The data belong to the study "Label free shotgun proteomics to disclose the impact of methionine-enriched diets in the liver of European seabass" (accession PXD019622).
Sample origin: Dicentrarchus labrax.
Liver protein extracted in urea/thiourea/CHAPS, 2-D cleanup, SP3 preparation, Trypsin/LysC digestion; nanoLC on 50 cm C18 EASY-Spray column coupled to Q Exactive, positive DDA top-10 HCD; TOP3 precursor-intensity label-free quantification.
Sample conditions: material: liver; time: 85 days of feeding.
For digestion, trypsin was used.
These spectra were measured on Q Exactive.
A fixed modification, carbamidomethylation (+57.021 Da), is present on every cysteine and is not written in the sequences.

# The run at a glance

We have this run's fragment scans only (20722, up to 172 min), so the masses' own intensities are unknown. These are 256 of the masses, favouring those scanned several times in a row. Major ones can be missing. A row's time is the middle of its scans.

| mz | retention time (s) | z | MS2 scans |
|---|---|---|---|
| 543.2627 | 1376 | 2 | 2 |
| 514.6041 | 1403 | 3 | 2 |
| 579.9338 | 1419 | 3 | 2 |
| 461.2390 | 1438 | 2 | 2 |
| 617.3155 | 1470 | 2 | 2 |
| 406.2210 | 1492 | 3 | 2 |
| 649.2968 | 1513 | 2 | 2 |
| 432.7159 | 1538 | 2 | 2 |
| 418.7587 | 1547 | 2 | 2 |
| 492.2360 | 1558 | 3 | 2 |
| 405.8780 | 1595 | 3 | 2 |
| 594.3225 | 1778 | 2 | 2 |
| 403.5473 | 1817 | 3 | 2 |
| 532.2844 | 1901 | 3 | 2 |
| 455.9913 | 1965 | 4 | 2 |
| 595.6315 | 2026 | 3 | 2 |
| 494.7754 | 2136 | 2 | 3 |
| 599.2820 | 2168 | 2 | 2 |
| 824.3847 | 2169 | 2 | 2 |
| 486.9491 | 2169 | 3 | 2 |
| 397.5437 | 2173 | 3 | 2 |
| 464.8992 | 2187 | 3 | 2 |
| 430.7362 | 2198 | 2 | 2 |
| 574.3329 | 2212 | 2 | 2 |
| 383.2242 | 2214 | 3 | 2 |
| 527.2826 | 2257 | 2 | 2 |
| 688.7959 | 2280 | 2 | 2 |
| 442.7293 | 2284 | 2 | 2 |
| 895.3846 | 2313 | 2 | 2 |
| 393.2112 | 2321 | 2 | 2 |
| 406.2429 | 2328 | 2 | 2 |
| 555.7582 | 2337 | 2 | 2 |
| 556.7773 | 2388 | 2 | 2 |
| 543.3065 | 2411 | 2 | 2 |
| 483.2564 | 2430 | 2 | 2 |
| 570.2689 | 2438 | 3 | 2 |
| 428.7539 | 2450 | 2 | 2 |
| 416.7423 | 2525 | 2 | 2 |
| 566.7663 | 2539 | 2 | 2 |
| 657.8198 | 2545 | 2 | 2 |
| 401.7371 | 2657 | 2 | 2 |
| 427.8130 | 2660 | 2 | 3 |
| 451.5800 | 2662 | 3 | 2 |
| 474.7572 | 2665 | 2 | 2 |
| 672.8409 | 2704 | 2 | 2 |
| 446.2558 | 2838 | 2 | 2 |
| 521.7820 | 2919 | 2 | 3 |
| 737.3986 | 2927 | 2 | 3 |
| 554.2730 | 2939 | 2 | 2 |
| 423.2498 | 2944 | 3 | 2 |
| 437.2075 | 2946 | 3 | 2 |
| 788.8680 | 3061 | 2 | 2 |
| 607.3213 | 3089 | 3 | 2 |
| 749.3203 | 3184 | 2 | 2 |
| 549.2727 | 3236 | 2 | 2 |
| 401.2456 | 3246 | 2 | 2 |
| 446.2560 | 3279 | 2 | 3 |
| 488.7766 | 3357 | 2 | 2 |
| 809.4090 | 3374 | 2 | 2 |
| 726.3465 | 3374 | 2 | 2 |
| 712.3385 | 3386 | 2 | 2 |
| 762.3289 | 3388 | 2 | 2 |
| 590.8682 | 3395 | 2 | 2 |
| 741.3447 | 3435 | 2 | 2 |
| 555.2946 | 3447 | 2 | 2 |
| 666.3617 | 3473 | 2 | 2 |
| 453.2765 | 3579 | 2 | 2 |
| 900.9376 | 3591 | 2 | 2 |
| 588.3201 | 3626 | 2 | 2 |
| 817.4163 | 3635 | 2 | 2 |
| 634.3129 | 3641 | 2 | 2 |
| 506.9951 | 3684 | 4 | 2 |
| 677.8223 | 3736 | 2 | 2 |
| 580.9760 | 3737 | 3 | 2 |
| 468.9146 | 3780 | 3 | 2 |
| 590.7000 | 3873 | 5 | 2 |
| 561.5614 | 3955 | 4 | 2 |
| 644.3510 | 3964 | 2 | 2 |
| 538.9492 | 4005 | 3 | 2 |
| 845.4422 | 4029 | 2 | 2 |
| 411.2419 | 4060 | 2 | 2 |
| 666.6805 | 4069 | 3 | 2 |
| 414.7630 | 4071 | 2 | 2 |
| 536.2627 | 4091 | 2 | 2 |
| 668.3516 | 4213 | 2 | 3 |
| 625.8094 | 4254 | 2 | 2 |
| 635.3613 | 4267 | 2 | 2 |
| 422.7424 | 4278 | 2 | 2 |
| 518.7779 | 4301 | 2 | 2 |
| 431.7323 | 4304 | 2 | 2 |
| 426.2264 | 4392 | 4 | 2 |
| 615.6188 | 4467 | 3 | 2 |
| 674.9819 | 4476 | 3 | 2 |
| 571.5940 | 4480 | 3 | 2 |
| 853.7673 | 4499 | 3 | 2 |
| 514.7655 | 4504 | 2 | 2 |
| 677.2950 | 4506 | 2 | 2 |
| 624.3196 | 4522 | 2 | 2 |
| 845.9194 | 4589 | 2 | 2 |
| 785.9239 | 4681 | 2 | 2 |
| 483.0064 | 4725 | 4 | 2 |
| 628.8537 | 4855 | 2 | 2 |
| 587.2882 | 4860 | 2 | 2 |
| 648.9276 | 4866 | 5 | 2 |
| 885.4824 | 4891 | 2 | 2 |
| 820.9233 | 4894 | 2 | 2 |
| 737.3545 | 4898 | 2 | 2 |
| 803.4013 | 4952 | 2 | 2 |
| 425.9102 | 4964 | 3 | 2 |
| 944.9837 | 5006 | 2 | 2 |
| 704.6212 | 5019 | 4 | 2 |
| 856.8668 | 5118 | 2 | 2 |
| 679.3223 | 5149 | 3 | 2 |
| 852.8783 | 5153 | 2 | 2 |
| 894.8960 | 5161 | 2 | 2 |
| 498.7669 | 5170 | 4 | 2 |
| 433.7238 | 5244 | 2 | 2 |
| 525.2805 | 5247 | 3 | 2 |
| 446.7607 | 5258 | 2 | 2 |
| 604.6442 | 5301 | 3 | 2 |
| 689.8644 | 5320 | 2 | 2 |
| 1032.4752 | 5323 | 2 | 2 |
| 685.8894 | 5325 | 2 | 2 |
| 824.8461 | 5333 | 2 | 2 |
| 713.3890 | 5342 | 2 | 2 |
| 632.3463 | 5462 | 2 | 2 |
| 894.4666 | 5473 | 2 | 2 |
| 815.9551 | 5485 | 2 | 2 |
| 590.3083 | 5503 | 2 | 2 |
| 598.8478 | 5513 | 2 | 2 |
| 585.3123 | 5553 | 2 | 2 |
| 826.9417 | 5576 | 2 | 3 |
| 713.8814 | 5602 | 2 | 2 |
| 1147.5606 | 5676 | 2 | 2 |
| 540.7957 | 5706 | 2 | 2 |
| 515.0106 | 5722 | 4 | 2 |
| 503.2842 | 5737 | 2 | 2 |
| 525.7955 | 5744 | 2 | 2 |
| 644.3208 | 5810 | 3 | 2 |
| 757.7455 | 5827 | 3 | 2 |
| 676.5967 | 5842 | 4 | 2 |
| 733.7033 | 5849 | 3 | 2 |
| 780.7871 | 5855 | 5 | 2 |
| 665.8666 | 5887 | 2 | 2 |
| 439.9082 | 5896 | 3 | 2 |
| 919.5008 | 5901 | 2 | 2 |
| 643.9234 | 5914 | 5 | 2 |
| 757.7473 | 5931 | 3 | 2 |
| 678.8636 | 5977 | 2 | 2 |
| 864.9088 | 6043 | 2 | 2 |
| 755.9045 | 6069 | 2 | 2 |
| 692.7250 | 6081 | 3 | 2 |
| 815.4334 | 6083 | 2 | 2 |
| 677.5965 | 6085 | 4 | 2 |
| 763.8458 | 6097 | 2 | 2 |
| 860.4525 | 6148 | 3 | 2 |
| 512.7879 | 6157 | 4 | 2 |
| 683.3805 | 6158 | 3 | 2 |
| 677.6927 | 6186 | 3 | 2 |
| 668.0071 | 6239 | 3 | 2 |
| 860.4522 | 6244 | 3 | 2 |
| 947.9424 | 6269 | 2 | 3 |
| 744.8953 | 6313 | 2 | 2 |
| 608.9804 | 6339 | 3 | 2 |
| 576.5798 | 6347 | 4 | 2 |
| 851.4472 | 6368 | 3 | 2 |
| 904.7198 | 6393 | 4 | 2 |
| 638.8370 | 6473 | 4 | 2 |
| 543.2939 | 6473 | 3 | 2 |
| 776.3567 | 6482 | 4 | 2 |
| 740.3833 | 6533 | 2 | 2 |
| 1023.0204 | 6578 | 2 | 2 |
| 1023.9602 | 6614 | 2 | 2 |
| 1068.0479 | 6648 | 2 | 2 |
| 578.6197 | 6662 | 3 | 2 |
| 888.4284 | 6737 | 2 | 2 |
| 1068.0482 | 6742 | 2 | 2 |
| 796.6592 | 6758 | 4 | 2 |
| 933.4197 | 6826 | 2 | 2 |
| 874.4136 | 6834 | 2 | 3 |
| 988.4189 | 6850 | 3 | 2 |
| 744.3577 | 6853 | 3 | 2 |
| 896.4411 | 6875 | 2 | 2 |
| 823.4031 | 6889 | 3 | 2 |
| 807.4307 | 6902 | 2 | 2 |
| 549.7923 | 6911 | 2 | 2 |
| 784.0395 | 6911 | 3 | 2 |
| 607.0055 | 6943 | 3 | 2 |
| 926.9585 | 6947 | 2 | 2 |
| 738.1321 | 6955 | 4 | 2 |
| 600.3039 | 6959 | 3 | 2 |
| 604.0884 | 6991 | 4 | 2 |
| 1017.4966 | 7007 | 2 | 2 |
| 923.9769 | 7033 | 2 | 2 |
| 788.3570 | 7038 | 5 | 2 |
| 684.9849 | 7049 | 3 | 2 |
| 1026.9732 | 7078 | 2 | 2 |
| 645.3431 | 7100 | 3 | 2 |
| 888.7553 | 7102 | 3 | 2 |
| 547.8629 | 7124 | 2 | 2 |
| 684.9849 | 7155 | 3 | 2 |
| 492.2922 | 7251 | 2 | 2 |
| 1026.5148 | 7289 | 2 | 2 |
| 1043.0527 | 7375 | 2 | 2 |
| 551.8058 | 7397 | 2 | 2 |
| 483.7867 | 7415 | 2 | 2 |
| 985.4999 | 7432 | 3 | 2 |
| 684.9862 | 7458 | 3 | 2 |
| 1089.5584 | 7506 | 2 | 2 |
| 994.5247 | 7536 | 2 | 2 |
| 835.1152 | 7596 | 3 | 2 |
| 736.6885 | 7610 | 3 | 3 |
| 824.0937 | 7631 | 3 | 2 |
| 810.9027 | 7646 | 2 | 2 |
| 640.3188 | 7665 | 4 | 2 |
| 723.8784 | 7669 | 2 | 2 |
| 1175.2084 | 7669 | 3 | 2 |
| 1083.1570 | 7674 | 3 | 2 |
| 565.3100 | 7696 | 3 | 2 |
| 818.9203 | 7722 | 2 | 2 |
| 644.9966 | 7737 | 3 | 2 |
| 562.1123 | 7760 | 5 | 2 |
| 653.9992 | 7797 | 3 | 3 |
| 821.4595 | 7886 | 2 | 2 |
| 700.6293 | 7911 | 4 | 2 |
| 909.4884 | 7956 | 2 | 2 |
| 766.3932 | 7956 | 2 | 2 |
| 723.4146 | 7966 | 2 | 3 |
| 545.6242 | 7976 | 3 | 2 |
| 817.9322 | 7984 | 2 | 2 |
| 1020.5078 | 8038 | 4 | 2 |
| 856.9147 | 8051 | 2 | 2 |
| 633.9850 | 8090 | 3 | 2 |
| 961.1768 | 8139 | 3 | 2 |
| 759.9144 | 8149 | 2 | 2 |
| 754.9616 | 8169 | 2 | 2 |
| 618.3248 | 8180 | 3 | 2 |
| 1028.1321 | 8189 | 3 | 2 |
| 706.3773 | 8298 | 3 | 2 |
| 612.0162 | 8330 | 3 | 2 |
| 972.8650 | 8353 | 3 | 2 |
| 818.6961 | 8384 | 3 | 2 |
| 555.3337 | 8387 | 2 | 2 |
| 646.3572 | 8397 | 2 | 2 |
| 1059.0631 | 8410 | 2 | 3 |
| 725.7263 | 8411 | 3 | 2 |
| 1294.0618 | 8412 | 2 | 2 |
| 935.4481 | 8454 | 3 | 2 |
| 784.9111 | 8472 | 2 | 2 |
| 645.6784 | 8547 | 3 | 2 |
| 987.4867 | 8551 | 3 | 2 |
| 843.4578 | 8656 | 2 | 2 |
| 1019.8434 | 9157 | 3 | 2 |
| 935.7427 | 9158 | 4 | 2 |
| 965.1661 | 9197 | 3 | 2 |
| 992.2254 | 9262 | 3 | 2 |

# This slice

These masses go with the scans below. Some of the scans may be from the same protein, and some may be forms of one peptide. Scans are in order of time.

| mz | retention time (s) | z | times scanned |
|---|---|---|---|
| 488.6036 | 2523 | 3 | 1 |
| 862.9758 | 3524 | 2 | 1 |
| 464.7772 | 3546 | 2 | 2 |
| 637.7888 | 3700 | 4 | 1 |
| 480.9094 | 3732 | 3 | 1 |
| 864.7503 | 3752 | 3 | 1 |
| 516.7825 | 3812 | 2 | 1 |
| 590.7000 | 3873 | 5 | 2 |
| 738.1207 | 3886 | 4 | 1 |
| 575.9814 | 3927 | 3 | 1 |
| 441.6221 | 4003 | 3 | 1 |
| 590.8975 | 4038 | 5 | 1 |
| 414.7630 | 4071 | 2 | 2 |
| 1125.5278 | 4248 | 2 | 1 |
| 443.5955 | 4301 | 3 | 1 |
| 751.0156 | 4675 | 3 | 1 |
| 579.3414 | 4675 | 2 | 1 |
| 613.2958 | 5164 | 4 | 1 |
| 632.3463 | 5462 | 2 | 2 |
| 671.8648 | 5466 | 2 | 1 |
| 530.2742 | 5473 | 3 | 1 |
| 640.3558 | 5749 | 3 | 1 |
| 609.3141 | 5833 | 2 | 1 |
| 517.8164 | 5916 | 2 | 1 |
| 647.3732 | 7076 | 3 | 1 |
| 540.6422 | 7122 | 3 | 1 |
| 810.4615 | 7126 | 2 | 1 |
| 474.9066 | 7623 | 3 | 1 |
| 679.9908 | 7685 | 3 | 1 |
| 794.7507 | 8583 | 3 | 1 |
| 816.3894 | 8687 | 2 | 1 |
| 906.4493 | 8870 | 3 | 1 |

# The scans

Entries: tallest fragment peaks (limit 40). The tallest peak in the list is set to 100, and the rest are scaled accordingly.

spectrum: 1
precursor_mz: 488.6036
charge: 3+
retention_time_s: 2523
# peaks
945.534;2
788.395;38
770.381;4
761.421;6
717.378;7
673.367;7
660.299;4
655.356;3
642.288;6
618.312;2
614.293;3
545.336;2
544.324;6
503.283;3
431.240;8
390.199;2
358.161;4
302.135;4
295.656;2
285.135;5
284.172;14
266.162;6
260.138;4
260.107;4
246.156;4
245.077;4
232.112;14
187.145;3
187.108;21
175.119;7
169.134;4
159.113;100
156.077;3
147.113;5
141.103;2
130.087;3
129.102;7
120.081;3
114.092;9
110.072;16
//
Interpreted peaks: 175.119 y1 +R | 545.336 y4 +ELK | 761.421 y6 +SE | 945.534 y8 +AL | 260.138 b5++ | 295.656 b6++ +A | 169.134 a2 | 110.072 imm. H
Putative IDs:
1) PVNHAALSEELKR (possible, 55%)
Source protein: Diphosphomevalonate decarboxylase (mvda, A0A8P4KAE7), if the peptide is right

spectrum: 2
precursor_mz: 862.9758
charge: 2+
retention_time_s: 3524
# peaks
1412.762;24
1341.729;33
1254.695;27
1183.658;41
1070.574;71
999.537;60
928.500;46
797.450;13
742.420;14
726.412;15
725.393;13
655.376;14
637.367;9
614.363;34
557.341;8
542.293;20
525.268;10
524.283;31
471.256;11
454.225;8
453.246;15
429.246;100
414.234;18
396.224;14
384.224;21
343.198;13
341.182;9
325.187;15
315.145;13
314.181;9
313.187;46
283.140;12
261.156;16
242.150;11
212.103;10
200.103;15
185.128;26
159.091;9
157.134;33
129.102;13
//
Interpreted peaks: 261.156 y2 +NK | 429.246 y4 +PA | 557.341 y5 +K | 614.363 y6 +G | 742.420 y7 +Q | 928.500 y8 +W | 999.537 y9 +A | 1070.574 y10 +A | 1183.658 y11 +L | 1254.695 y12 +A | 1341.729 y13 +S | 1412.762 y14 +A | 185.128 b2 +AL | 313.187 b3 +Q | 384.224 b4 +A | 471.256 b5 +S | 542.293 b6 +A | 655.376 b7 +L | 726.412 b8 +A | 797.450 b9 +A | 129.102 y1-H2O | 314.181 y3-H2O | 725.393 y7-NH3 | 453.246 b5-H2O | 454.225 b5-NH3 | 524.283 b6-H2O | 525.268 b6-NH3 | 637.367 b7-H2O | 157.134 a2 | 200.103 internal-QA | 242.150 internal-LQ | 283.140 internal-PAN | 315.145 internal-WQ | 343.198 internal-ASAL | 159.091 imm. W
Putative IDs:
1) ALQASALAAWQGKPANK (confident, 99%)
Source protein: Fructose-bisphosphate aldolase (aldob, A0A8C4EGH7)

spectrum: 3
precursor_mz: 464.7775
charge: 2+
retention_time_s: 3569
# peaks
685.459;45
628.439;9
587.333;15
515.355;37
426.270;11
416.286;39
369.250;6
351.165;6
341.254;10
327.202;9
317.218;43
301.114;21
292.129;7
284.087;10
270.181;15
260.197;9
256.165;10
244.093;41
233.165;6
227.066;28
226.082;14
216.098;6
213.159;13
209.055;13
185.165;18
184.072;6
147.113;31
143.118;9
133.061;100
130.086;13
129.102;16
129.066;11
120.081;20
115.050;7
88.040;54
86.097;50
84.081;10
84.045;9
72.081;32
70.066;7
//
Interpreted peaks: 147.113 y1 +K | 260.197 y2 +I | 317.218 y3 +G | 416.286 y4 +V | 515.355 y5 +V | 628.439 y6 +I | 685.459 y7 +G | 244.093 b2 +DQ | 301.114 b3 +G | 129.102 y1-H2O | 130.086 y1-NH3 | 226.082 b2-H2O | 227.066 b2-NH3 | 284.087 b3-NH3 | 88.040 a1 | 216.098 a2 | 185.165 internal-IV-CO | 213.159 internal-IV | 256.165 internal-VVG | 270.181 internal-GIV | 369.250 internal-GIVV | 72.081 imm. V | 84.045 imm. Q-NH3 | 84.081 imm. K-NH3 | 86.097 imm. L/I
Putative IDs:
1) DQGIVVGIK (confident, 99%)
Source protein: Fructose-bisphosphate aldolase (aldob, A0A8C4EGH7)

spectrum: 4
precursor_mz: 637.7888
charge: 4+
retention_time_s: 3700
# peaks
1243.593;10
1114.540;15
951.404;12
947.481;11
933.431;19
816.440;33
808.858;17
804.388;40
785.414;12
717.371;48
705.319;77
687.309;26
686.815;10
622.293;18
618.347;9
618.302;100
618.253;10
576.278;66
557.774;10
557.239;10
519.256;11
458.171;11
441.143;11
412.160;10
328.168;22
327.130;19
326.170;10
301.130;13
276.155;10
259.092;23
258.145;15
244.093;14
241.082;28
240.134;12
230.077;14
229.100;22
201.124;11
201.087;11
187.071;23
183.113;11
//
Interpreted peaks: 276.155 y2 +EK | 519.256 y4 +GW | 576.278 y5 +G | 705.319 y6 +E | 804.388 y7 +V | 933.431 y8 +E | 258.145 b2 +KE | 785.414 b6 | 1114.540 b9 +EAE | 557.774 b9++ | 622.293 b10++ +E | 686.815 b11++ +E | 687.309 y6-H2O | 240.134 b2-H2O | 187.071 internal-EG | 201.087 internal-EA | 241.082 internal-EE-H2O | 244.093 internal-EGG | 259.092 internal-EE | 301.130 internal-GGW
Putative IDs:
1) KERLEEEAEEEGGEEVEGGWEK (confident, 99%)
Source protein: Eukaryotic translation initiation factor 3 subunit C (EIF3C, E6ZH39)

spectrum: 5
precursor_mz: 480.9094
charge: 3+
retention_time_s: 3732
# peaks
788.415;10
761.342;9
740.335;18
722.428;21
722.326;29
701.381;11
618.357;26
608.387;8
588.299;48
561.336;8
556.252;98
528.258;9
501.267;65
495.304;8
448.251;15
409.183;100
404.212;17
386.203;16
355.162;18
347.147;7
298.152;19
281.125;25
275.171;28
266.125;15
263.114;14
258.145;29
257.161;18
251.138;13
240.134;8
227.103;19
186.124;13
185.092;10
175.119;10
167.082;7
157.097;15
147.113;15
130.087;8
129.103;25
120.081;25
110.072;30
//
Interpreted peaks: 147.113 y1 +K | 275.171 y2 +Q | 404.212 y3 +E | 501.267 y4 +P | 251.138 y4++ | 588.299 y5 +S | 701.381 y6 +L | 788.415 y7 +S | 281.125 b2 +[+42.0106]-TH | 409.183 b3 +Q | 556.252 b4 +F | 740.335 b6 +PS | 129.103 y1-H2O | 130.087 y1-NH3 | 257.161 y2-H2O | 258.145 y2-NH3 | 386.203 y3-H2O | 263.114 b2-H2O | 722.326 b6-H2O | 528.258 a4 | 157.097 internal-PS-CO | 167.082 internal-PS-H2O | 185.092 internal-PS | 227.103 internal-PE | 266.125 internal-HQ | 355.162 internal-PEQ | 110.072 imm. H | 120.081 imm. F
Putative IDs:
1) [+42.0106]-THQFPSLSPEQK (confident, 99%)
Source protein: Fructose-bisphosphate aldolase (aldob, A0A8C4EGH7)

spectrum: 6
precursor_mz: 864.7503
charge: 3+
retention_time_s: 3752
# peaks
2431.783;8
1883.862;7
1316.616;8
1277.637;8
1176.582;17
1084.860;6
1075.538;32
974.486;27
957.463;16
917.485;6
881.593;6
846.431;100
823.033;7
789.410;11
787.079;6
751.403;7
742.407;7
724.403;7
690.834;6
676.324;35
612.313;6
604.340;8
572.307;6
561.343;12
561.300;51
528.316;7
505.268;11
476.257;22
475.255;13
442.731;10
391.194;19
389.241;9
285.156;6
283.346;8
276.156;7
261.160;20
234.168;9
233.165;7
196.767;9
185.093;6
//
Interpreted peaks: 391.194 y3 +SER | 561.300 y5 +GL | 676.324 y6 +D | 789.410 y7 +L | 846.431 y8 +G | 974.486 y9 +Q | 1075.538 y10 +T | 1176.582 y11 +T | 1277.637 y12 +T | 572.307 b6 | 742.407 b8 +GL | 957.463 y9-NH3 | 724.403 b8-H2O | 285.156 internal-GLN
Putative IDs:
1) VDKGTAGLNGTDGETTTQGLDGLSER (probable, 90%)
Source protein: Fructose-bisphosphate aldolase (aldob, A0A8C4EGH7)

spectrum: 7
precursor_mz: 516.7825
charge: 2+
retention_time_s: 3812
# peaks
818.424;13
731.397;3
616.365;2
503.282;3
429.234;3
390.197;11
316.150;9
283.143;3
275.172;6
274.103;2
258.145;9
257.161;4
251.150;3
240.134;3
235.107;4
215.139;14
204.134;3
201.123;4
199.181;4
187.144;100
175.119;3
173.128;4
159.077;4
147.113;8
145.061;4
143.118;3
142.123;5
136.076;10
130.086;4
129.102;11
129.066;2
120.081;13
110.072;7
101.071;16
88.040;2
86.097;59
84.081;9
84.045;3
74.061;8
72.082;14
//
Interpreted peaks: 147.113 y1 +K | 275.172 y2 +Q | 390.197 y3 +D | 503.282 y4 +I | 616.365 y5 +L | 731.397 y6 +D | 818.424 y7 +S | 215.139 b2 +TI | 129.102 y1-H2O | 130.086 y1-NH3 | 257.161 y2-H2O | 258.145 y2-NH3 | 74.061 a1 | 187.144 a2 | 173.128 internal-IS-CO | 201.123 internal-IS | 316.150 internal-ISD | 429.234 internal-ISDL | 84.045 imm. Q-NH3 | 84.081 imm. K-NH3 | 86.097 imm. L/I | 88.040 imm. D | 101.071 imm. Q
Putative IDs:
1) TISDLIDQK (confident, 99%)
Source protein: Eukaryotic translation initiation factor 3 subunit L (EIF3L, A0A8C4ETX0)

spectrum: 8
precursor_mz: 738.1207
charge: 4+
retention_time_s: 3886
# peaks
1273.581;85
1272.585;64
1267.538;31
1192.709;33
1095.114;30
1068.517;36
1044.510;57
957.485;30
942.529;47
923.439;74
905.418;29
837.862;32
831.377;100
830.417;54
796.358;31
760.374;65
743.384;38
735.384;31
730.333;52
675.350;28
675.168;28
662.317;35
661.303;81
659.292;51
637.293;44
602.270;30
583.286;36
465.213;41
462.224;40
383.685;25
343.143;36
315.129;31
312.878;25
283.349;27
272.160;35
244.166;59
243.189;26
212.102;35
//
Interpreted peaks: 465.213 y4 | 602.270 y5 +H | 659.292 y6 +G | 730.333 y7 +A | 831.377 y8 +T | 1272.585 y12 | 957.485 y18++ | 272.160 b3 +ALS | 661.303 b6 +DHH | 760.374 b7 +V | 923.439 b8 +Y | 462.224 b8++ | 583.286 b10++ +LE | 662.317 b12++ +GT | 905.418 b8-H2O | 244.166 a3 | 212.102 internal-PN | 343.143 internal-PNM | 1273.581 y12 13C
Putative IDs:
1) ALSDHHVYLEGTLLKPNMVTAGHSCAK (confident, 99%)
Source protein: Fructose-bisphosphate aldolase (aldob, A0A8C4EGH7)

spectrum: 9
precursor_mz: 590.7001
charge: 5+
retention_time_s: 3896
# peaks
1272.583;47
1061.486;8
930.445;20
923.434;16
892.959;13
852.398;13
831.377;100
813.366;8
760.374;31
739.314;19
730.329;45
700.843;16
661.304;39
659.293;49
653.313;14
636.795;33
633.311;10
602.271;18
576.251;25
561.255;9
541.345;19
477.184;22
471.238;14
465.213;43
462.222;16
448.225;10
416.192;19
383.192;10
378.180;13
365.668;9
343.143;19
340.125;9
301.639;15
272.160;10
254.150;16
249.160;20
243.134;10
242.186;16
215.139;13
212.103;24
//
The same neutral mass as scan 8, at another charge and at about the same time. Shared peaks include scan 8's b8, b8++, y4, y5, y6, y7, y8 and y12.
Interpreted peaks: 378.180 y3 +CAK | 465.213 y4 +S | 602.271 y5 +H | 301.639 y5++ | 659.293 y6 +G | 730.329 y7 +A | 365.668 y7++ | 831.377 y8 +T | 416.192 y8++ | 930.445 y9 +V | 1061.486 y10 +M | 1272.583 y12 +PN | 636.795 y12++ | 700.843 y13++ +K | 892.959 y17++ | 272.160 b3 +ALS | 661.304 b6 +DHH | 760.374 b7 +V | 923.434 b8 +Y | 462.222 b8++ | 813.366 y8-H2O | 254.150 b3-H2O | 653.313 b12-H2O++ | 633.311 a6 | 212.103 internal-PN | 215.139 internal-TL | 242.186 internal-LK | 243.134 internal-LE | 340.125 internal-SDH | 343.143 internal-PNM | 471.238 internal-KPNM | 477.184 internal-SDHH
Putative IDs:
1) ALSDHHVYLEGTLLKPNMVTAGHSCAK (confident, 99%)
Source protein: Fructose-bisphosphate aldolase (aldob, A0A8C4EGH7)

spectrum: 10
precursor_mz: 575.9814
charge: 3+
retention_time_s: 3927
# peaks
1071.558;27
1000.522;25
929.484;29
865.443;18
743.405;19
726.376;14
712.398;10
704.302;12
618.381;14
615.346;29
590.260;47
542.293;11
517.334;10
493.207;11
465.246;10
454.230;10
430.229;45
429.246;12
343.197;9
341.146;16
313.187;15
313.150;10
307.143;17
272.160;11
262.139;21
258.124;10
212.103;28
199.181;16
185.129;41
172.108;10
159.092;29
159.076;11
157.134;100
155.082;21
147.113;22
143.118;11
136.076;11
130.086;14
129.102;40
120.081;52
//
Compared with scan 2, the neutral mass is about 0.99 Da heavier. The peaks in common include scan 2's b2, b3 and b6. Shifted by that mass: scan 2's y2 to 262.139, y4 to 430.229, y6 to 615.346, y7 to 743.405, y8 to 929.484.
Interpreted peaks: 147.113 y1 +K | 262.139 y2 +N[+0.9840] | 430.229 y4 +PA | 615.346 y6 +GK | 743.405 y7 +Q | 929.484 y8 +W | 465.246 y8++ | 1000.522 y9 +A | 1071.558 y10 +A | 185.129 b2 +AL | 313.187 b3 +Q | 542.293 b6 +ASA | 129.102 y1-H2O | 130.086 y1-NH3 | 726.376 y7-NH3 | 454.230 b5-NH3 | 157.134 a2 | 159.076 internal-AS | 258.124 internal-AW | 272.160 internal-SAL | 343.197 internal-ASAL | 159.092 imm. W
Putative IDs:
1) ALQASALAAWQGKPAN[+0.9840]K (confident, 99%)
Source protein: Fructose-bisphosphate aldolase (aldob, A0A8C4EGH7)

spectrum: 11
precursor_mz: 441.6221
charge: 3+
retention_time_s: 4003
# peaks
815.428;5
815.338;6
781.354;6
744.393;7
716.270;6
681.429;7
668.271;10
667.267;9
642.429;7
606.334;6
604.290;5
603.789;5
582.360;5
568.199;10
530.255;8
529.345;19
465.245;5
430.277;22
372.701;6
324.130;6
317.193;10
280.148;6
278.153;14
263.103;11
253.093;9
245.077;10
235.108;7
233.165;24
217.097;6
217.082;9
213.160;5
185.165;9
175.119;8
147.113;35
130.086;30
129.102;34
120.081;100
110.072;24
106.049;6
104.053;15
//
Interpreted peaks: 175.119 y1 +R | 317.193 y3 +AA | 430.277 y4 +L | 529.345 y5 +V | 642.429 y6 +L | 213.160 b2 +LV | 582.360 b6 | 681.429 b7 +V | 185.165 a2
Putative IDs:
1) LVKPGSVLVLAAR (confident, 99%)
Source protein: Sepiapterin reductase (A0A8C4FCE9)

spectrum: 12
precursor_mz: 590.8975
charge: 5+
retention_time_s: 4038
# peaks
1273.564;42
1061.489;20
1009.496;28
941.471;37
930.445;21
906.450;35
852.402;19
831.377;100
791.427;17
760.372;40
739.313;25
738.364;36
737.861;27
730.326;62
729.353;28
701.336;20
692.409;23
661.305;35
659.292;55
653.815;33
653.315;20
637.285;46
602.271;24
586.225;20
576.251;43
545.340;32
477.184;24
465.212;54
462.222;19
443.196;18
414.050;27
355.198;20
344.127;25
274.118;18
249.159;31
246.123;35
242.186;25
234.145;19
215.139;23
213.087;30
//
Compared with scan 9, this peptide measures about 0.99 Da heavier. The peaks in common include scan 9's b8++, y4, y5, y6, y7, y8, y9 and y10. Moved by the same mass, divided by the ion's charge: scan 9's y12 to 1273.564, y12++ to 637.285, y13++ to 701.336.
Interpreted peaks: 465.212 y4 | 602.271 y5 +H | 659.292 y6 +G | 730.326 y7 +A | 831.377 y8 +T | 930.445 y9 +V | 1061.489 y10 +M | 1273.564 y12 +PN[+0.9840] | 637.285 y12++ | 701.336 y13++ +K | 661.305 b6 | 760.372 b7 +V | 462.222 b8++ +Y | 653.315 b12-H2O++ | 738.364 precursor++++ | 213.087 internal-PN[+0.9840] | 215.139 internal-TL | 242.186 internal-LK | 344.127 internal-PN[+0.9840]M | 443.196 internal-PN[+0.9840]MV | 477.184 internal-SDHH
Putative IDs:
1) ALSDHHVYLEGTLLKPN[+0.9840]MVTAGHSCAK (probable, 90%)
Source protein: Fructose-bisphosphate aldolase (aldob, A0A8C4EGH7)

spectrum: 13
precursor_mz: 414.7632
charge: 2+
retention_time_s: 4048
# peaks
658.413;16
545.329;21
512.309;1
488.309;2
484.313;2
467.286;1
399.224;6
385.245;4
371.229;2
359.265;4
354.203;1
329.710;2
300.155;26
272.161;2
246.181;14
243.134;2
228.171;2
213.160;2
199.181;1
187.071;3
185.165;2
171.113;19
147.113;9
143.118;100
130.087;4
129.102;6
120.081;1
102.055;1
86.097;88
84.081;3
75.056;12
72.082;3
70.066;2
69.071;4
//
Interpreted peaks: 147.113 y1 +K | 246.181 y2 +V | 359.265 y3 +I | 488.309 y4 +E | 545.329 y5 +G | 658.413 y6 +I | 329.710 y6++ | 171.113 b2 +GI | 129.102 y1-H2O | 130.087 y1-NH3 | 228.171 y2-H2O | 143.118 a2 | 185.165 internal-IV-CO | 187.071 internal-GE | 213.160 internal-IV | 243.134 internal-EI | 300.155 internal-IGE | 399.224 internal-GEIV | 72.082 imm. V | 84.081 imm. K-NH3 | 86.097 imm. L/I | 102.055 imm. E
Putative IDs:
1) GIIGEIVK (confident, 99%)
Source protein: Nucleoside diphosphate kinase (LOC127372923, A0A8C4GH80)

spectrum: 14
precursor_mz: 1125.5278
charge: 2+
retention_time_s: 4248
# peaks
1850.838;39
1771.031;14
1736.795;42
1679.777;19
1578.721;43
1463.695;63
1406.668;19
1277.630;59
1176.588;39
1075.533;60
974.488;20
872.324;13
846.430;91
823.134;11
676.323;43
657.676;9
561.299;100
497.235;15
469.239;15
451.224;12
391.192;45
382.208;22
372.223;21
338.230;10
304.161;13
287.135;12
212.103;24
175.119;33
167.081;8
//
Compared with scan 6, this peptide measures about 342.19 Da lighter. Shared peaks include scan 6's y3, y5, y6, y8, y9, y10, y11 and y12.
Interpreted peaks: 175.119 y1 +R | 304.161 y2 +E | 391.192 y3 +S | 561.299 y5 +GL | 676.323 y6 +D | 846.430 y8 +GL | 974.488 y9 +Q | 1075.533 y10 +T | 1176.588 y11 +T | 1277.630 y12 +T | 1406.668 y13 +E | 1463.695 y14 +G | 1578.721 y15 +D | 1679.777 y16 +T | 1736.795 y17 +G | 1850.838 y18 +N | 287.135 b4 | 212.103 b3-H2O | 382.208 b5-H2O | 497.235 b6-NH3
Putative IDs:
1) GTAGLNGTDGETTTQGLDGLSER (confident, 99%)
Source protein: Fructose-bisphosphate aldolase (aldob, A0A8C4EGH7)

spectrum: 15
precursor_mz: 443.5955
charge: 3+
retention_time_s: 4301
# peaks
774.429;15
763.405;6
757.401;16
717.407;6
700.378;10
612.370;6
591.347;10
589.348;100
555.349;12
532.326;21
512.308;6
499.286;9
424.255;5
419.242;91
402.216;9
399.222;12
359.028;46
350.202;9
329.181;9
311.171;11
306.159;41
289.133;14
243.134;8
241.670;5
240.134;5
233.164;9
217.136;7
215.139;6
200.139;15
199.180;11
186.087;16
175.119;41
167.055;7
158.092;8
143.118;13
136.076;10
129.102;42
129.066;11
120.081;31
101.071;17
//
Interpreted peaks: 175.119 y1 +R | 306.159 y2 +M | 419.242 y3 +L | 532.326 y4 +L | 589.348 y5 +G | 717.407 y6 +Q | 774.429 y7 +G | 200.139 b2 +AK | 329.181 b3 +E | 555.349 b5 +LL | 612.370 b6 +G | 512.308 b10++ | 158.092 y1-NH3 | 289.133 y2-NH3 | 402.216 y3-NH3 | 700.378 y6-NH3 | 757.401 y7-NH3 | 311.171 b3-H2O | 424.255 b4-H2O | 186.087 internal-GQ | 215.139 internal-EL-CO | 243.134 internal-EL | 101.071 imm. Q
Putative IDs:
1) AKELLGQGLLMR (confident, 98%)
Source protein: Eukaryotic translation initiation factor 3 subunit C (EIF3C, E6ZH39)

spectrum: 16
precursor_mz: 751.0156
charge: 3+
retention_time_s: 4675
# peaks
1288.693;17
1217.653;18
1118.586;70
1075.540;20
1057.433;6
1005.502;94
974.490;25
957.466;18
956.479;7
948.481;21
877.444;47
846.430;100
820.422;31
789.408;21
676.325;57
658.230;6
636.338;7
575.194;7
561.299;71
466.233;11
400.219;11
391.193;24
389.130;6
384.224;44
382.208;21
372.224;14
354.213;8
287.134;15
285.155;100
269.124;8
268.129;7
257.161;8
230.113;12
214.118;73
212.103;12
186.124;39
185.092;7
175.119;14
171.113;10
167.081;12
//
Against scan 14, the neutral mass is about 0.98 Da heavier. The peaks in common include scan 14's b4, y1, y3, y5, y6, y8, y9 and y10.
Interpreted peaks: 175.119 y1 +R | 391.193 y3 +SE | 561.299 y5 +GL | 676.325 y6 +D | 789.408 y7 +L | 846.430 y8 +G | 974.490 y9 +Q | 1075.540 y10 +T | 230.113 b3 +GTA | 287.134 b4 +G | 400.219 b5 +L | 956.479 y9-H2O | 957.466 y9-NH3 | 212.103 b3-H2O | 269.124 b4-H2O | 382.208 b5-H2O | 1057.433 b12-H2O | 372.224 a5 | 171.113 internal-GL | 389.130 internal-N[+0.9840]GTD
Putative IDs:
1) GTAGLN[+0.9840]GTDGETTTQGLDGLSER (probable, 85%)
Source protein: Fructose-bisphosphate aldolase (aldob, A0A8C4EGH7)

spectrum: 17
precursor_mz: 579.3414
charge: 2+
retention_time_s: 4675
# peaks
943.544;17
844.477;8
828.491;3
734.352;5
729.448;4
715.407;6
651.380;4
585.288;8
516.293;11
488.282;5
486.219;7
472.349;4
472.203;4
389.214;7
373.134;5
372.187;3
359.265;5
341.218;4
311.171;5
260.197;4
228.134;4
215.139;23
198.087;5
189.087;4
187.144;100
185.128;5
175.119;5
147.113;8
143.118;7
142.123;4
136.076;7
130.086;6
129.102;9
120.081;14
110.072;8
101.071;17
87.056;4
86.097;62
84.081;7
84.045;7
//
Interpreted peaks: 147.113 y1 +K | 260.197 y2 +L | 359.265 y3 +V | 472.349 y4 +L | 729.448 y6 +EQ | 844.477 y7 +D | 943.544 y8 +V | 215.139 b2 +TI | 129.102 y1-H2O | 130.086 y1-NH3 | 187.144 a2 | 341.218 internal-QLV | 373.134 internal-DEQ | 472.203 internal-VDEQ | 486.219 internal-DEQL | 84.045 imm. E-H2O | 84.081 imm. K-NH3 | 86.097 imm. L/I | 101.071 imm. Q
Putative IDs:
1) TIVDEQLVLK (confident, 99%)
Source protein: Complex I assembly factor ACAD9, mitochondrial (acad9, A0A8C4E509)

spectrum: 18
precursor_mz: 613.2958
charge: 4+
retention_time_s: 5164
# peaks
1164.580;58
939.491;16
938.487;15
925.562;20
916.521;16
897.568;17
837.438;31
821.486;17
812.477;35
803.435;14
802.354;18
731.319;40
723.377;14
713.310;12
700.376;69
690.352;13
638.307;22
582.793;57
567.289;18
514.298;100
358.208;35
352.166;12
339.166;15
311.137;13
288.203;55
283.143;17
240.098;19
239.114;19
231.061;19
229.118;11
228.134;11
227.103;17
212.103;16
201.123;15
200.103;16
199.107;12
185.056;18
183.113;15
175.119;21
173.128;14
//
Interpreted peaks: 175.119 y1 +R | 288.203 y2 +L | 514.298 y4 +PE | 700.376 y5 +W | 837.438 y6 +H | 938.487 y7 +T | 1164.580 y9 +PE | 582.793 y9++ | 231.061 b2 +DD | 731.319 b7 | 802.354 b8 +A | 638.307 y10-H2O++ | 713.310 b7-H2O | 173.128 internal-SL-CO | 183.113 internal-SL-H2O | 199.107 internal-EP-CO | 200.103 internal-AQ | 201.123 internal-SL | 227.103 internal-EP | 228.134 internal-QV | 229.118 internal-VE | 239.114 internal-TH | 939.491 y7 13C
Putative IDs:
1) DDGKDSLAQQVEPETHWPELR (confident, 99%)
Source protein: Diphosphomevalonate decarboxylase (mvda, A0A8P4KAE7)
Apparently also in the isolation window: LRPAFLGGIMQGSGNKPPGLVPNK [z=4] - 358.208 y3 | 812.477 b8 | 821.486 y8 | 925.562 b9

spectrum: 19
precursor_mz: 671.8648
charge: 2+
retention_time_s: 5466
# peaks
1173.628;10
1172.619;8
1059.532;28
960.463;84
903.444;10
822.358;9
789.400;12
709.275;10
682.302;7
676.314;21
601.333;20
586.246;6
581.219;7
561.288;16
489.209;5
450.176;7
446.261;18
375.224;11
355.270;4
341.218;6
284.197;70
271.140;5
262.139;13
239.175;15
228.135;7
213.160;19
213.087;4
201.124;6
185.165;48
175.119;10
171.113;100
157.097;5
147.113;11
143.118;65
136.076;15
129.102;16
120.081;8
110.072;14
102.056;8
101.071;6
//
Interpreted peaks: 147.113 y1 +K | 262.139 y2 +D | 375.224 y3 +L | 446.261 y4 +A | 561.288 y5 +D | 676.314 y6 +D | 789.400 y7 +L | 903.444 y8 +N | 960.463 y9 +G | 1059.532 y10 +V | 1172.619 y11 +L | 171.113 b2 +AV | 284.197 b3 +L | 129.102 y1-H2O | 143.118 a2 | 157.097 internal-VG | 185.165 internal-VL-CO | 213.160 internal-VL | 228.135 internal-NL | 271.140 internal-VGN | 1173.628 y11 13C
Putative IDs:
1) AVLVGNLDDALDK (confident, 99%)
Source protein: AB hydrolase-1 domain-containing protein (ephx2, A0A8C4DTQ7)
Apparently also in the isolation window: TSHYPYAEEILQMCDR [z=3] - 175.119 y1 | 450.176 y3 | 489.209 b4 | 581.219 y4 | 709.275 y5 | 822.358 y6

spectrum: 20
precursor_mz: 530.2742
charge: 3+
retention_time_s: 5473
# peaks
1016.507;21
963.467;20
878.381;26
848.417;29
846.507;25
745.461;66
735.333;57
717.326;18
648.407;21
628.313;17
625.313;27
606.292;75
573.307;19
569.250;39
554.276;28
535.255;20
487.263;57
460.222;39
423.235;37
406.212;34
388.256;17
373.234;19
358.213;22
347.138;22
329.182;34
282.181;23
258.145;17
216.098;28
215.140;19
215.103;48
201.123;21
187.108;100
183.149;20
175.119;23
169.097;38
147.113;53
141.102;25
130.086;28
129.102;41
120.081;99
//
Interpreted peaks: 147.113 y1 +K | 406.212 y3 +CV | 535.255 y4 +E | 606.292 y5 +A | 735.333 y6 +E | 848.417 y7 +L | 1016.507 y9 +PA | 201.123 b2 +LS | 329.182 b3 +Q | 460.222 b4 +M | 573.307 b5 +I | 129.102 y1-H2O | 130.086 y1-NH3 | 717.326 y6-H2O | 282.181 internal-IPA | 347.138 internal-SQM
Putative IDs:
1) LSQMIPALEAECVK (confident, 99%)
Source protein: AB hydrolase-1 domain-containing protein (ephx2, A0A8C4DTQ7)
Apparently also in the isolation window: DVTPFILQK [z=2] - 215.103 b2 | 388.256 y3 | 648.407 y5 | 745.461 y6 | 846.507 y7

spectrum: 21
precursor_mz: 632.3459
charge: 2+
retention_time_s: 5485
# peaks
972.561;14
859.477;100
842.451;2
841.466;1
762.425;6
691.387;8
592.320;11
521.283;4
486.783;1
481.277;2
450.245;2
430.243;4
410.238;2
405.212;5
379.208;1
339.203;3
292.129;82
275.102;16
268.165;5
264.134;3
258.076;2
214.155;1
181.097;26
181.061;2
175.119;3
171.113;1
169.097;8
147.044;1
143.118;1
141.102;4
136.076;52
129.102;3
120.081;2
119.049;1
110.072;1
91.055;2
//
Interpreted peaks: 175.119 y1 +R | 379.208 y3 +GF | 450.245 y4 +A | 521.283 y5 +A | 592.320 y6 +A | 691.387 y7 +V | 762.425 y8 +A | 859.477 y9 +P | 430.243 y9++ | 972.561 y10 +I | 486.783 y10++ | 292.129 b2 +YQ | 405.212 b3 +I | 842.451 y9-NH3 | 275.102 b2-NH3 | 264.134 a2 | 141.102 internal-PA-CO | 143.118 internal-AV-CO | 169.097 internal-PA | 171.113 internal-AV | 268.165 internal-PAV | 339.203 internal-QIP | 410.238 internal-QIPA | 481.277 internal-PAVAAA | 120.081 imm. F | 136.076 imm. Y
Putative IDs:
1) YQIPAVAAAGFR (confident, 99%)
Source protein: AB hydrolase-1 domain-containing protein (ephx2, A0A8C4DTQ7)

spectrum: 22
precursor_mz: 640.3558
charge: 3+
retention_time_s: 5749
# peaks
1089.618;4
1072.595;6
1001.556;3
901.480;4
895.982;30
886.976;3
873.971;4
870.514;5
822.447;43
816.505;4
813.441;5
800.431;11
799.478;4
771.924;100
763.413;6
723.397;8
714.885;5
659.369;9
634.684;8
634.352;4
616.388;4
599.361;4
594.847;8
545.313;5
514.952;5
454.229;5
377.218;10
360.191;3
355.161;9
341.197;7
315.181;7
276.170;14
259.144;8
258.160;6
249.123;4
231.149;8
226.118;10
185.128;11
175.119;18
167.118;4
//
Interpreted peaks: 175.119 y1 +R | 616.388 y5 | 816.505 y7 +TV | 1089.618 y10 +AMA | 545.313 y10++ | 594.847 y11++ +V | 659.369 y12++ +E | 723.397 y13++ +Q | 771.924 y14++ +P | 514.952 y14+++ | 822.447 y15++ +T | 895.982 y16++ +F | 276.170 b2 +KF | 377.218 b3 +T | 901.480 b8 | 599.361 y5-NH3 | 799.478 y7-NH3 | 870.514 y8-NH3 | 1001.556 y9-NH3 | 1072.595 y10-NH3 | 714.885 y13-NH3++ | 763.413 y14-NH3++ | 813.441 y15-H2O++ | 886.976 y16-H2O++ | 258.160 b2-H2O | 259.144 b2-NH3 | 360.191 b3-NH3 | 634.352 precursor-H2O+++ | 634.684 precursor-NH3+++ | 185.128 internal-AL | 226.118 internal-PQ | 249.123 internal-FT | 355.161 internal-PQE | 454.229 internal-PQEV
Putative IDs:
1) KFTPQEVAMATVTALRR (confident, 99%)
Source protein: Fructose-bisphosphate aldolase (aldob, A0A8C4EGH7)

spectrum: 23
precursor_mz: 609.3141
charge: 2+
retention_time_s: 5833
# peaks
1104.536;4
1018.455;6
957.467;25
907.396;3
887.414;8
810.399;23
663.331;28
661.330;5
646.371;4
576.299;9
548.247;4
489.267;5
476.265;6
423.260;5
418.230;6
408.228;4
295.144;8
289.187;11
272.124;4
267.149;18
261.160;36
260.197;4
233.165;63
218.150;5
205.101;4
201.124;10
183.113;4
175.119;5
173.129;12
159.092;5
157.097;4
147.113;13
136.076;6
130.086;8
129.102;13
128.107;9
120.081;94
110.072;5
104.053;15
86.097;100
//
Interpreted peaks: 147.113 y1 +K | 218.150 y2 +A | 289.187 y3 +A | 418.230 y4 +E | 489.267 y5 +A | 576.299 y6 +S | 663.331 y7 +S | 810.399 y8 +F | 957.467 y9 +F | 1104.536 y10 +F | 261.160 b2 +IF | 408.228 b3 +F | 129.102 y1-H2O | 130.086 y1-NH3 | 201.124 y2-NH3 | 233.165 a2 | 267.149 internal-FF-CO | 272.124 internal-AEA | 295.144 internal-FF | 86.097 imm. L/I | 120.081 imm. F
Putative IDs:
1) IFFFSSAEAAK (confident, 99%)
Source protein: AB hydrolase-1 domain-containing protein (ephx2, A0A8C4DTQ7)

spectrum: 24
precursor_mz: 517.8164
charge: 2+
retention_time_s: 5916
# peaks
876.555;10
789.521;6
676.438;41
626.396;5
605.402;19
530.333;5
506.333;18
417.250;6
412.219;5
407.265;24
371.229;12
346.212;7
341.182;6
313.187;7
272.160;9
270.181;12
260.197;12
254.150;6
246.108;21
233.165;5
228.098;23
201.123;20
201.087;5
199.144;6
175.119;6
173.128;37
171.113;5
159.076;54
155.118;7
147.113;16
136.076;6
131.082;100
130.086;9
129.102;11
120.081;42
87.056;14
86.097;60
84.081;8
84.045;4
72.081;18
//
Interpreted peaks: 147.113 y1 +K | 260.197 y2 +L | 407.265 y3 +F | 506.333 y4 +V | 605.402 y5 +V | 676.438 y6 +A | 789.521 y7 +L | 876.555 y8 +S | 159.076 b2 +SA | 246.108 b3 +S | 129.102 y1-H2O | 130.086 y1-NH3 | 228.098 b3-H2O | 341.182 b4-H2O | 412.219 b5-H2O | 131.082 a2 | 171.113 internal-AV | 173.128 internal-SL-CO | 199.144 internal-VV | 201.123 internal-SL | 254.150 internal-ASL-H2O | 270.181 internal-AVV | 272.160 internal-ASL | 346.212 internal-VVF | 371.229 internal-SLAV | 417.250 internal-AVVF | 72.081 imm. V | 84.081 imm. K-NH3 | 86.097 imm. L/I | 120.081 imm. F
Putative IDs:
1) SASLAVVFLK (confident, 99%)
Source protein: Eukaryotic translation initiation factor 3 subunit C (EIF3C, E6ZH39)

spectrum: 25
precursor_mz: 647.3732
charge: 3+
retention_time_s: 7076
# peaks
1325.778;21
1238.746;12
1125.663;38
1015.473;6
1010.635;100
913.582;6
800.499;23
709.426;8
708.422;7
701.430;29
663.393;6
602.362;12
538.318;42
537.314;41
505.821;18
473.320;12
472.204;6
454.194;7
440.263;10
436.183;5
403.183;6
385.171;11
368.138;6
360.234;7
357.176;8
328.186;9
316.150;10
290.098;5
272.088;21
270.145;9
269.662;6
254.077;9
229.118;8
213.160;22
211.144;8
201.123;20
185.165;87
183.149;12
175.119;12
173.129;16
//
Interpreted peaks: 175.119 y1 +R | 360.234 y3 +GK | 473.320 y4 +L | 602.362 y5 +E | 701.430 y6 +V | 800.499 y7 +V | 913.582 y8 +L | 1010.635 y9 +P | 505.821 y9++ | 1125.663 y10 +D | 1238.746 y11 +L | 1325.778 y12 +S | 663.393 y12++ | 538.318 y15+++ +SSL | 213.160 b2 +VI | 328.186 b3 +D | 185.165 a2 | 173.129 internal-SL-CO | 183.149 internal-PL-CO | 201.123 internal-SL | 211.144 internal-PL | 229.118 internal-ID | 272.088 internal-DSS-H2O | 290.098 internal-DSS | 316.150 internal-IDS | 403.183 internal-IDSS
Putative IDs:
1) VIDSSLSLDPLVVELGKR (confident, 99%)
Source protein: peptidylprolyl isomerase (fkbp11, A0A8P4GKI8)

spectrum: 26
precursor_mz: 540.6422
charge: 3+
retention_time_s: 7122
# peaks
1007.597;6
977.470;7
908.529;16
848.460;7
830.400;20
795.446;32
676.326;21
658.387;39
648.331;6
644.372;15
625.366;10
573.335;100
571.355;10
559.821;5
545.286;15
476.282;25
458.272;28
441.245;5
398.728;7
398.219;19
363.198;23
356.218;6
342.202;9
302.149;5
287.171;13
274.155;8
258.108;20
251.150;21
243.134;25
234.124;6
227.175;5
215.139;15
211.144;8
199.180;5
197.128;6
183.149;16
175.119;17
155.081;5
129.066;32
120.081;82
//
Interpreted peaks: 175.119 y1 +R | 458.272 y4 +PSV | 571.355 y5 +L | 658.387 y6 +S | 795.446 y7 +H | 908.529 y8 +L | 1007.597 y9 +V | 625.366 y11++ +LE | 129.066 b2 +GA | 258.108 b3 +E | 441.245 y4-NH3 | 559.821 y10-H2O++ | 342.202 internal-LEV | 356.218 internal-EIL
Putative IDs:
1) GAEILEVLHSLPSVR (confident, 99%)
Source protein: 26S proteasome non-ATPase regulatory subunit 6 (psmd6, A0A8C4I8H1)

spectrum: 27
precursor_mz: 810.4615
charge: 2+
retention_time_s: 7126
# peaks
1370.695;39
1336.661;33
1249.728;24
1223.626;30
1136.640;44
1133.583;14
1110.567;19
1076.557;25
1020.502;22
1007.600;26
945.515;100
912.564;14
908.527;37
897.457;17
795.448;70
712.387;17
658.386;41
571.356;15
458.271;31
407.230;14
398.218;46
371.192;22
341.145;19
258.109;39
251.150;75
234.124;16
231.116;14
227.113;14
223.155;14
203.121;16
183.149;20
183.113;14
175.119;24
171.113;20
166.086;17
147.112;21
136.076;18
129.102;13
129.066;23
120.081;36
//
Same neutral mass as scan 26, in a different charge state and at about the same time. Recurring here: scan 26's b3, y1, y4, y5, y6, y7, y8 and y9.
Interpreted peaks: 175.119 y1 +R | 458.271 y4 +PSV | 571.356 y5 +L | 658.386 y6 +S | 795.448 y7 +H | 908.527 y8 +L | 1007.600 y9 +V | 1136.640 y10 +E | 1249.728 y11 +L | 129.066 b2 +GA | 258.109 b3 +E | 371.192 b4 +I | 712.387 b7 +LEV
Putative IDs:
1) GAEILEVLHSLPSVR (confident, 99%)
Source protein: 26S proteasome non-ATPase regulatory subunit 6 (psmd6, A0A8C4I8H1)

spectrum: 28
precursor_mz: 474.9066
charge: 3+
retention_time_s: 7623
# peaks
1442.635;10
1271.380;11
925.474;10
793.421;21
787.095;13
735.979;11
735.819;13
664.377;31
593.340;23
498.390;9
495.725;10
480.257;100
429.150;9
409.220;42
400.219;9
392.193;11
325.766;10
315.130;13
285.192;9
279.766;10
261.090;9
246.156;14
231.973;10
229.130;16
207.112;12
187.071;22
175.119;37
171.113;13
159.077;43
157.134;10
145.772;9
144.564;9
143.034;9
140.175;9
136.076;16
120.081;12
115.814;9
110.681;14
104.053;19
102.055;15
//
Interpreted peaks: 175.119 y1 +R | 246.156 y2 +A | 409.220 y3 +Y | 480.257 y4 +A | 593.340 y5 +I | 664.377 y6 +A | 793.421 y7 +E | 187.071 b2 +DA | 315.130 b4 +AG | 229.130 y2-NH3 | 392.193 y3-NH3 | 159.077 a2 | 171.113 internal-GI | 261.090 internal-ME | 102.055 imm. E | 104.053 imm. M | 136.076 imm. Y
Putative IDs:
1) DAAGIAMEAIAYAR (confident, 99%)
Source protein: SRP receptor subunit alpha (srpra, A0A8C4EMB8)

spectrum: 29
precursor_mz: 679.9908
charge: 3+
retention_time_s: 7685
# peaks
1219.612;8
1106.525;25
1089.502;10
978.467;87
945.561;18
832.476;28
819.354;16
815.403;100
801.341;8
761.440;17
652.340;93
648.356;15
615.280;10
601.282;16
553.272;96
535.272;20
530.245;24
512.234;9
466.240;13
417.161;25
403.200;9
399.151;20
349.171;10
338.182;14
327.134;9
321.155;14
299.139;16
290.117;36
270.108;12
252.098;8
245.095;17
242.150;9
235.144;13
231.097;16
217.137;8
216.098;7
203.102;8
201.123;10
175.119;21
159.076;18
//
Interpreted peaks: 175.119 y1 +R | 338.182 y2 +Y | 466.240 y3 +Q | 553.272 y4 +S | 652.340 y5 +V | 815.403 y6 +Y | 978.467 y7 +Y | 1106.525 y8 +Q | 1219.612 y9 +L | 159.076 b2 +SA | 290.117 b3 +M | 403.200 b4 +L | 819.354 b8 | 321.155 y2-NH3 | 1089.502 y8-NH3 | 615.280 b6-H2O | 801.341 b8-H2O | 203.102 internal-TE-CO | 216.098 internal-SQ | 231.097 internal-TE | 242.150 internal-LQ | 299.139 internal-YY-CO | 327.134 internal-YY | 417.161 internal-TEAD
Putative IDs:
1) SAMLTEADLQYYVSQYR (confident, 99%)
Source protein: AB hydrolase-1 domain-containing protein (ephx2, A0A8C4DTQ7)

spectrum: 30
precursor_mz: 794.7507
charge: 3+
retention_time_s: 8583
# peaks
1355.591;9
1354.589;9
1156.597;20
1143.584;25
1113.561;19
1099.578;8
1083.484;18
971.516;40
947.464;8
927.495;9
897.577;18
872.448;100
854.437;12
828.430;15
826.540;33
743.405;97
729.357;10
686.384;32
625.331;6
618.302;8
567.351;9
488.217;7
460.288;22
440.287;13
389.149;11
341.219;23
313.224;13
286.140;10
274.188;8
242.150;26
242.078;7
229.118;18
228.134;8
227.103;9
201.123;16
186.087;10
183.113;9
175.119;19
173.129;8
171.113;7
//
Interpreted peaks: 175.119 y1 +R | 274.188 y2 +V | 460.288 y4 +SV | 686.384 y6 +PE | 743.405 y7 +G | 872.448 y8 +E | 971.516 y9 +V | 1099.578 y10 +Q | 1156.597 y11 +G | 242.150 b3 +AGL | 341.219 b4 +V | 440.287 b5 +V | 729.357 b7 +EC | 828.430 b8 +V | 927.495 b9 +V | 1113.561 b11 +AD | 854.437 y8-H2O | 313.224 a4 | 171.113 internal-GL | 186.087 internal-GQ | 201.123 internal-VE-CO | 227.103 internal-PE | 228.134 internal-QV | 229.118 internal-VE | 286.140 internal-VAD | 389.149 internal-VEC | 488.217 internal-VVEC
Putative IDs:
1) AGLVVECVVADLGQVEGPESVVR (confident, 99%)
Source protein: Sepiapterin reductase (A0A8C4FCE9)

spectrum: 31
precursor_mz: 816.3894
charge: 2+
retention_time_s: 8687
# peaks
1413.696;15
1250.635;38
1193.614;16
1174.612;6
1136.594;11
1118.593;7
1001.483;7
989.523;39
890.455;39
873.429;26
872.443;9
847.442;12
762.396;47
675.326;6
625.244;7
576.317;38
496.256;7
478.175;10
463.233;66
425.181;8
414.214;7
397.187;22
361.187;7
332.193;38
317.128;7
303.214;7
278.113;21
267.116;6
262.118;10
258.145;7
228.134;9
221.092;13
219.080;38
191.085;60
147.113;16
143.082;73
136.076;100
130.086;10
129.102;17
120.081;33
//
Interpreted peaks: 147.113 y1 +K | 332.193 y3 +GQ | 463.233 y4 +M | 576.317 y5 +I | 762.396 y6 +W | 890.455 y7 +Q | 989.523 y8 +V | 1136.594 y9 +F | 1193.614 y10 +G | 1250.635 y11 +G | 1413.696 y12 +Y | 219.080 b2 +SM | 129.102 y1-H2O | 130.086 y1-NH3 | 258.145 y2-NH3 | 873.429 y7-NH3 | 478.175 b5-H2O | 625.244 b6-H2O | 191.085 a2 | 221.092 internal-YG | 228.134 internal-VQ | 262.118 internal-GGF | 278.113 internal-YGG | 317.128 internal-MGQ | 361.187 internal-GGFV | 414.214 internal-VQW | 425.181 internal-YGGF | 120.081 imm. F | 136.076 imm. Y
Putative IDs:
1) SMYGGFVQWIMGQK (confident, 99%)
Source protein: Diphosphomevalonate decarboxylase (mvda, A0A8P4KAE7)

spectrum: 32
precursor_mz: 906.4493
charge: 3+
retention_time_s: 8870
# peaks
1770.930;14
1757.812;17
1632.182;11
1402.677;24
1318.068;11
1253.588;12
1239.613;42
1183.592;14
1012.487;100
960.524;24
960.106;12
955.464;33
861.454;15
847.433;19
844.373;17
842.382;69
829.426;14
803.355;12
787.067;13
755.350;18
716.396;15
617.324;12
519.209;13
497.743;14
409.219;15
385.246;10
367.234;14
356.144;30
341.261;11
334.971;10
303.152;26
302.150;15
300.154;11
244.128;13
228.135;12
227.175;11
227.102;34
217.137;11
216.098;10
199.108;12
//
Interpreted peaks: 409.219 y3 +YAR | 755.350 y6 +NTM | 842.382 y7 +S | 955.464 y8 +L | 1012.487 y9 +G | 1239.613 y12 +GGL | 1402.677 y13 +Y | 1757.812 y16 +PEE | 300.154 b3 +ELG | 617.324 b6 +LFG | 716.396 b7 +V | 847.433 b8 +M | 960.524 b9 +I | 497.743 y9-H2O++ | 829.426 b8-H2O | 199.108 internal-PE-CO | 216.098 internal-NT | 227.102 internal-PE | 228.135 internal-GGL | 356.144 internal-PEE | 519.209 internal-PEEY
Putative IDs:
1) ELGLFGVMIPEEYGGLGLSNTMYAR (confident, 99%)
Source protein: Complex I assembly factor ACAD9, mitochondrial (acad9, A0A8C4E509)

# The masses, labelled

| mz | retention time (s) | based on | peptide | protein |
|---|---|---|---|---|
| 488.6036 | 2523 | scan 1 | PVNHAALSEELKR (uncertain) | mvda, if the peptide is right |
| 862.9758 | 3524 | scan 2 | ALQASALAAWQGKPANK | aldob |
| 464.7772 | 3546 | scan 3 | DQGIVVGIK | aldob |
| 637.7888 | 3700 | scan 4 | KERLEEEAEEEGGEEVEGGWEK | EIF3C |
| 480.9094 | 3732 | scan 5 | [+42.0106]-THQFPSLSPEQK | aldob |
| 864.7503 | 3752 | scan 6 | VDKGTAGLNGTDGETTTQGLDGLSER | aldob |
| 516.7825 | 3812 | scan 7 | TISDLIDQK | EIF3L |
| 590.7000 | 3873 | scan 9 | ALSDHHVYLEGTLLKPNMVTAGHSCAK | aldob |
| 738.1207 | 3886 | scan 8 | ALSDHHVYLEGTLLKPNMVTAGHSCAK | aldob |
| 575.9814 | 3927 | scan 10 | ALQASALAAWQGKPAN[+0.9840]K | aldob |
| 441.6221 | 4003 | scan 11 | LVKPGSVLVLAAR | Sepiapterin reductase (A0A8C4FCE9) |
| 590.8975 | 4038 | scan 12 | ALSDHHVYLEGTLLKPN[+0.9840]MVTAGHSCAK | aldob |
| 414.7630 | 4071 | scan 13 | GIIGEIVK | Nucleoside diphosphate kinase (A0A8C4GH80) |
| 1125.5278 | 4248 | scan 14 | GTAGLNGTDGETTTQGLDGLSER | aldob |
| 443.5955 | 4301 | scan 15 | AKELLGQGLLMR | EIF3C |
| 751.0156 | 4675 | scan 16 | GTAGLN[+0.9840]GTDGETTTQGLDGLSER | aldob |
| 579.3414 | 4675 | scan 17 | TIVDEQLVLK | acad9 |
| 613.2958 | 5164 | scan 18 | DDGKDSLAQQVEPETHWPELR | mvda |
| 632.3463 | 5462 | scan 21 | YQIPAVAAAGFR | ephx2 |
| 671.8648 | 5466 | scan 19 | AVLVGNLDDALDK | ephx2 |
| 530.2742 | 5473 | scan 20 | LSQMIPALEAECVK | ephx2 |
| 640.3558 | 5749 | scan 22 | KFTPQEVAMATVTALRR | aldob |
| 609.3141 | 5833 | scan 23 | IFFFSSAEAAK | ephx2 |
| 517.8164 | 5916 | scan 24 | SASLAVVFLK | EIF3C |
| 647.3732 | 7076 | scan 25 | VIDSSLSLDPLVVELGKR | fkbp11 |
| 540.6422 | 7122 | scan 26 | GAEILEVLHSLPSVR | psmd6 |
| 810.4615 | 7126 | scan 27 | GAEILEVLHSLPSVR | psmd6 |
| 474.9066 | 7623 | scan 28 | DAAGIAMEAIAYAR | srpra |
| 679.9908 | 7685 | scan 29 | SAMLTEADLQYYVSQYR | ephx2 |
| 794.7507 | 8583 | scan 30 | AGLVVECVVADLGQVEGPESVVR | Sepiapterin reductase (A0A8C4FCE9) |
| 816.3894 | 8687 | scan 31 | SMYGGFVQWIMGQK | mvda |
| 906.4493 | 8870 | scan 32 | ELGLFGVMIPEEYGGLGLSNTMYAR | acad9 |

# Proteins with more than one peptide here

- Scans 2, 3, 5, 6, 8, 9, 10, 12, 14, 16 and 22: 7 peptides of Fructose-bisphosphate aldolase (aldob, A0A8C4EGH7). These scans cover residues 50-61, 148-182, 264-307 and 353-369 of its 412 residues.
- Scans 4, 15 and 24: 3 peptides of Eukaryotic translation initiation factor 3 subunit C (EIF3C, E6ZH39). These scans cover residues 253-262, 283-304 and 642-653 of its 938 residues.
- Scans 11 and 30: 2 peptides of Sepiapterin reductase (A0A8C4FCE9). These scans cover residues 72-84 and 104-126 of its 305 residues.
- Scans 17 and 32: 2 peptides of Complex I assembly factor ACAD9, mitochondrial (acad9, A0A8C4E509). These scans cover residues 120-144 and 538-547 of its 637 residues.
- Scans 18 and 31: 2 peptides of Diphosphomevalonate decarboxylase (mvda, A0A8P4KAE7). These scans cover residues 168-202 of its 406 residues. Scan 1 may belong here too.
- Scans 19, 20, 21, 23 and 29: 5 peptides of AB hydrolase-1 domain-containing protein (ephx2, A0A8C4DTQ7). These scans cover residues 59-72, 200-212, 275-286, 406-416 and 442-458 of its 561 residues.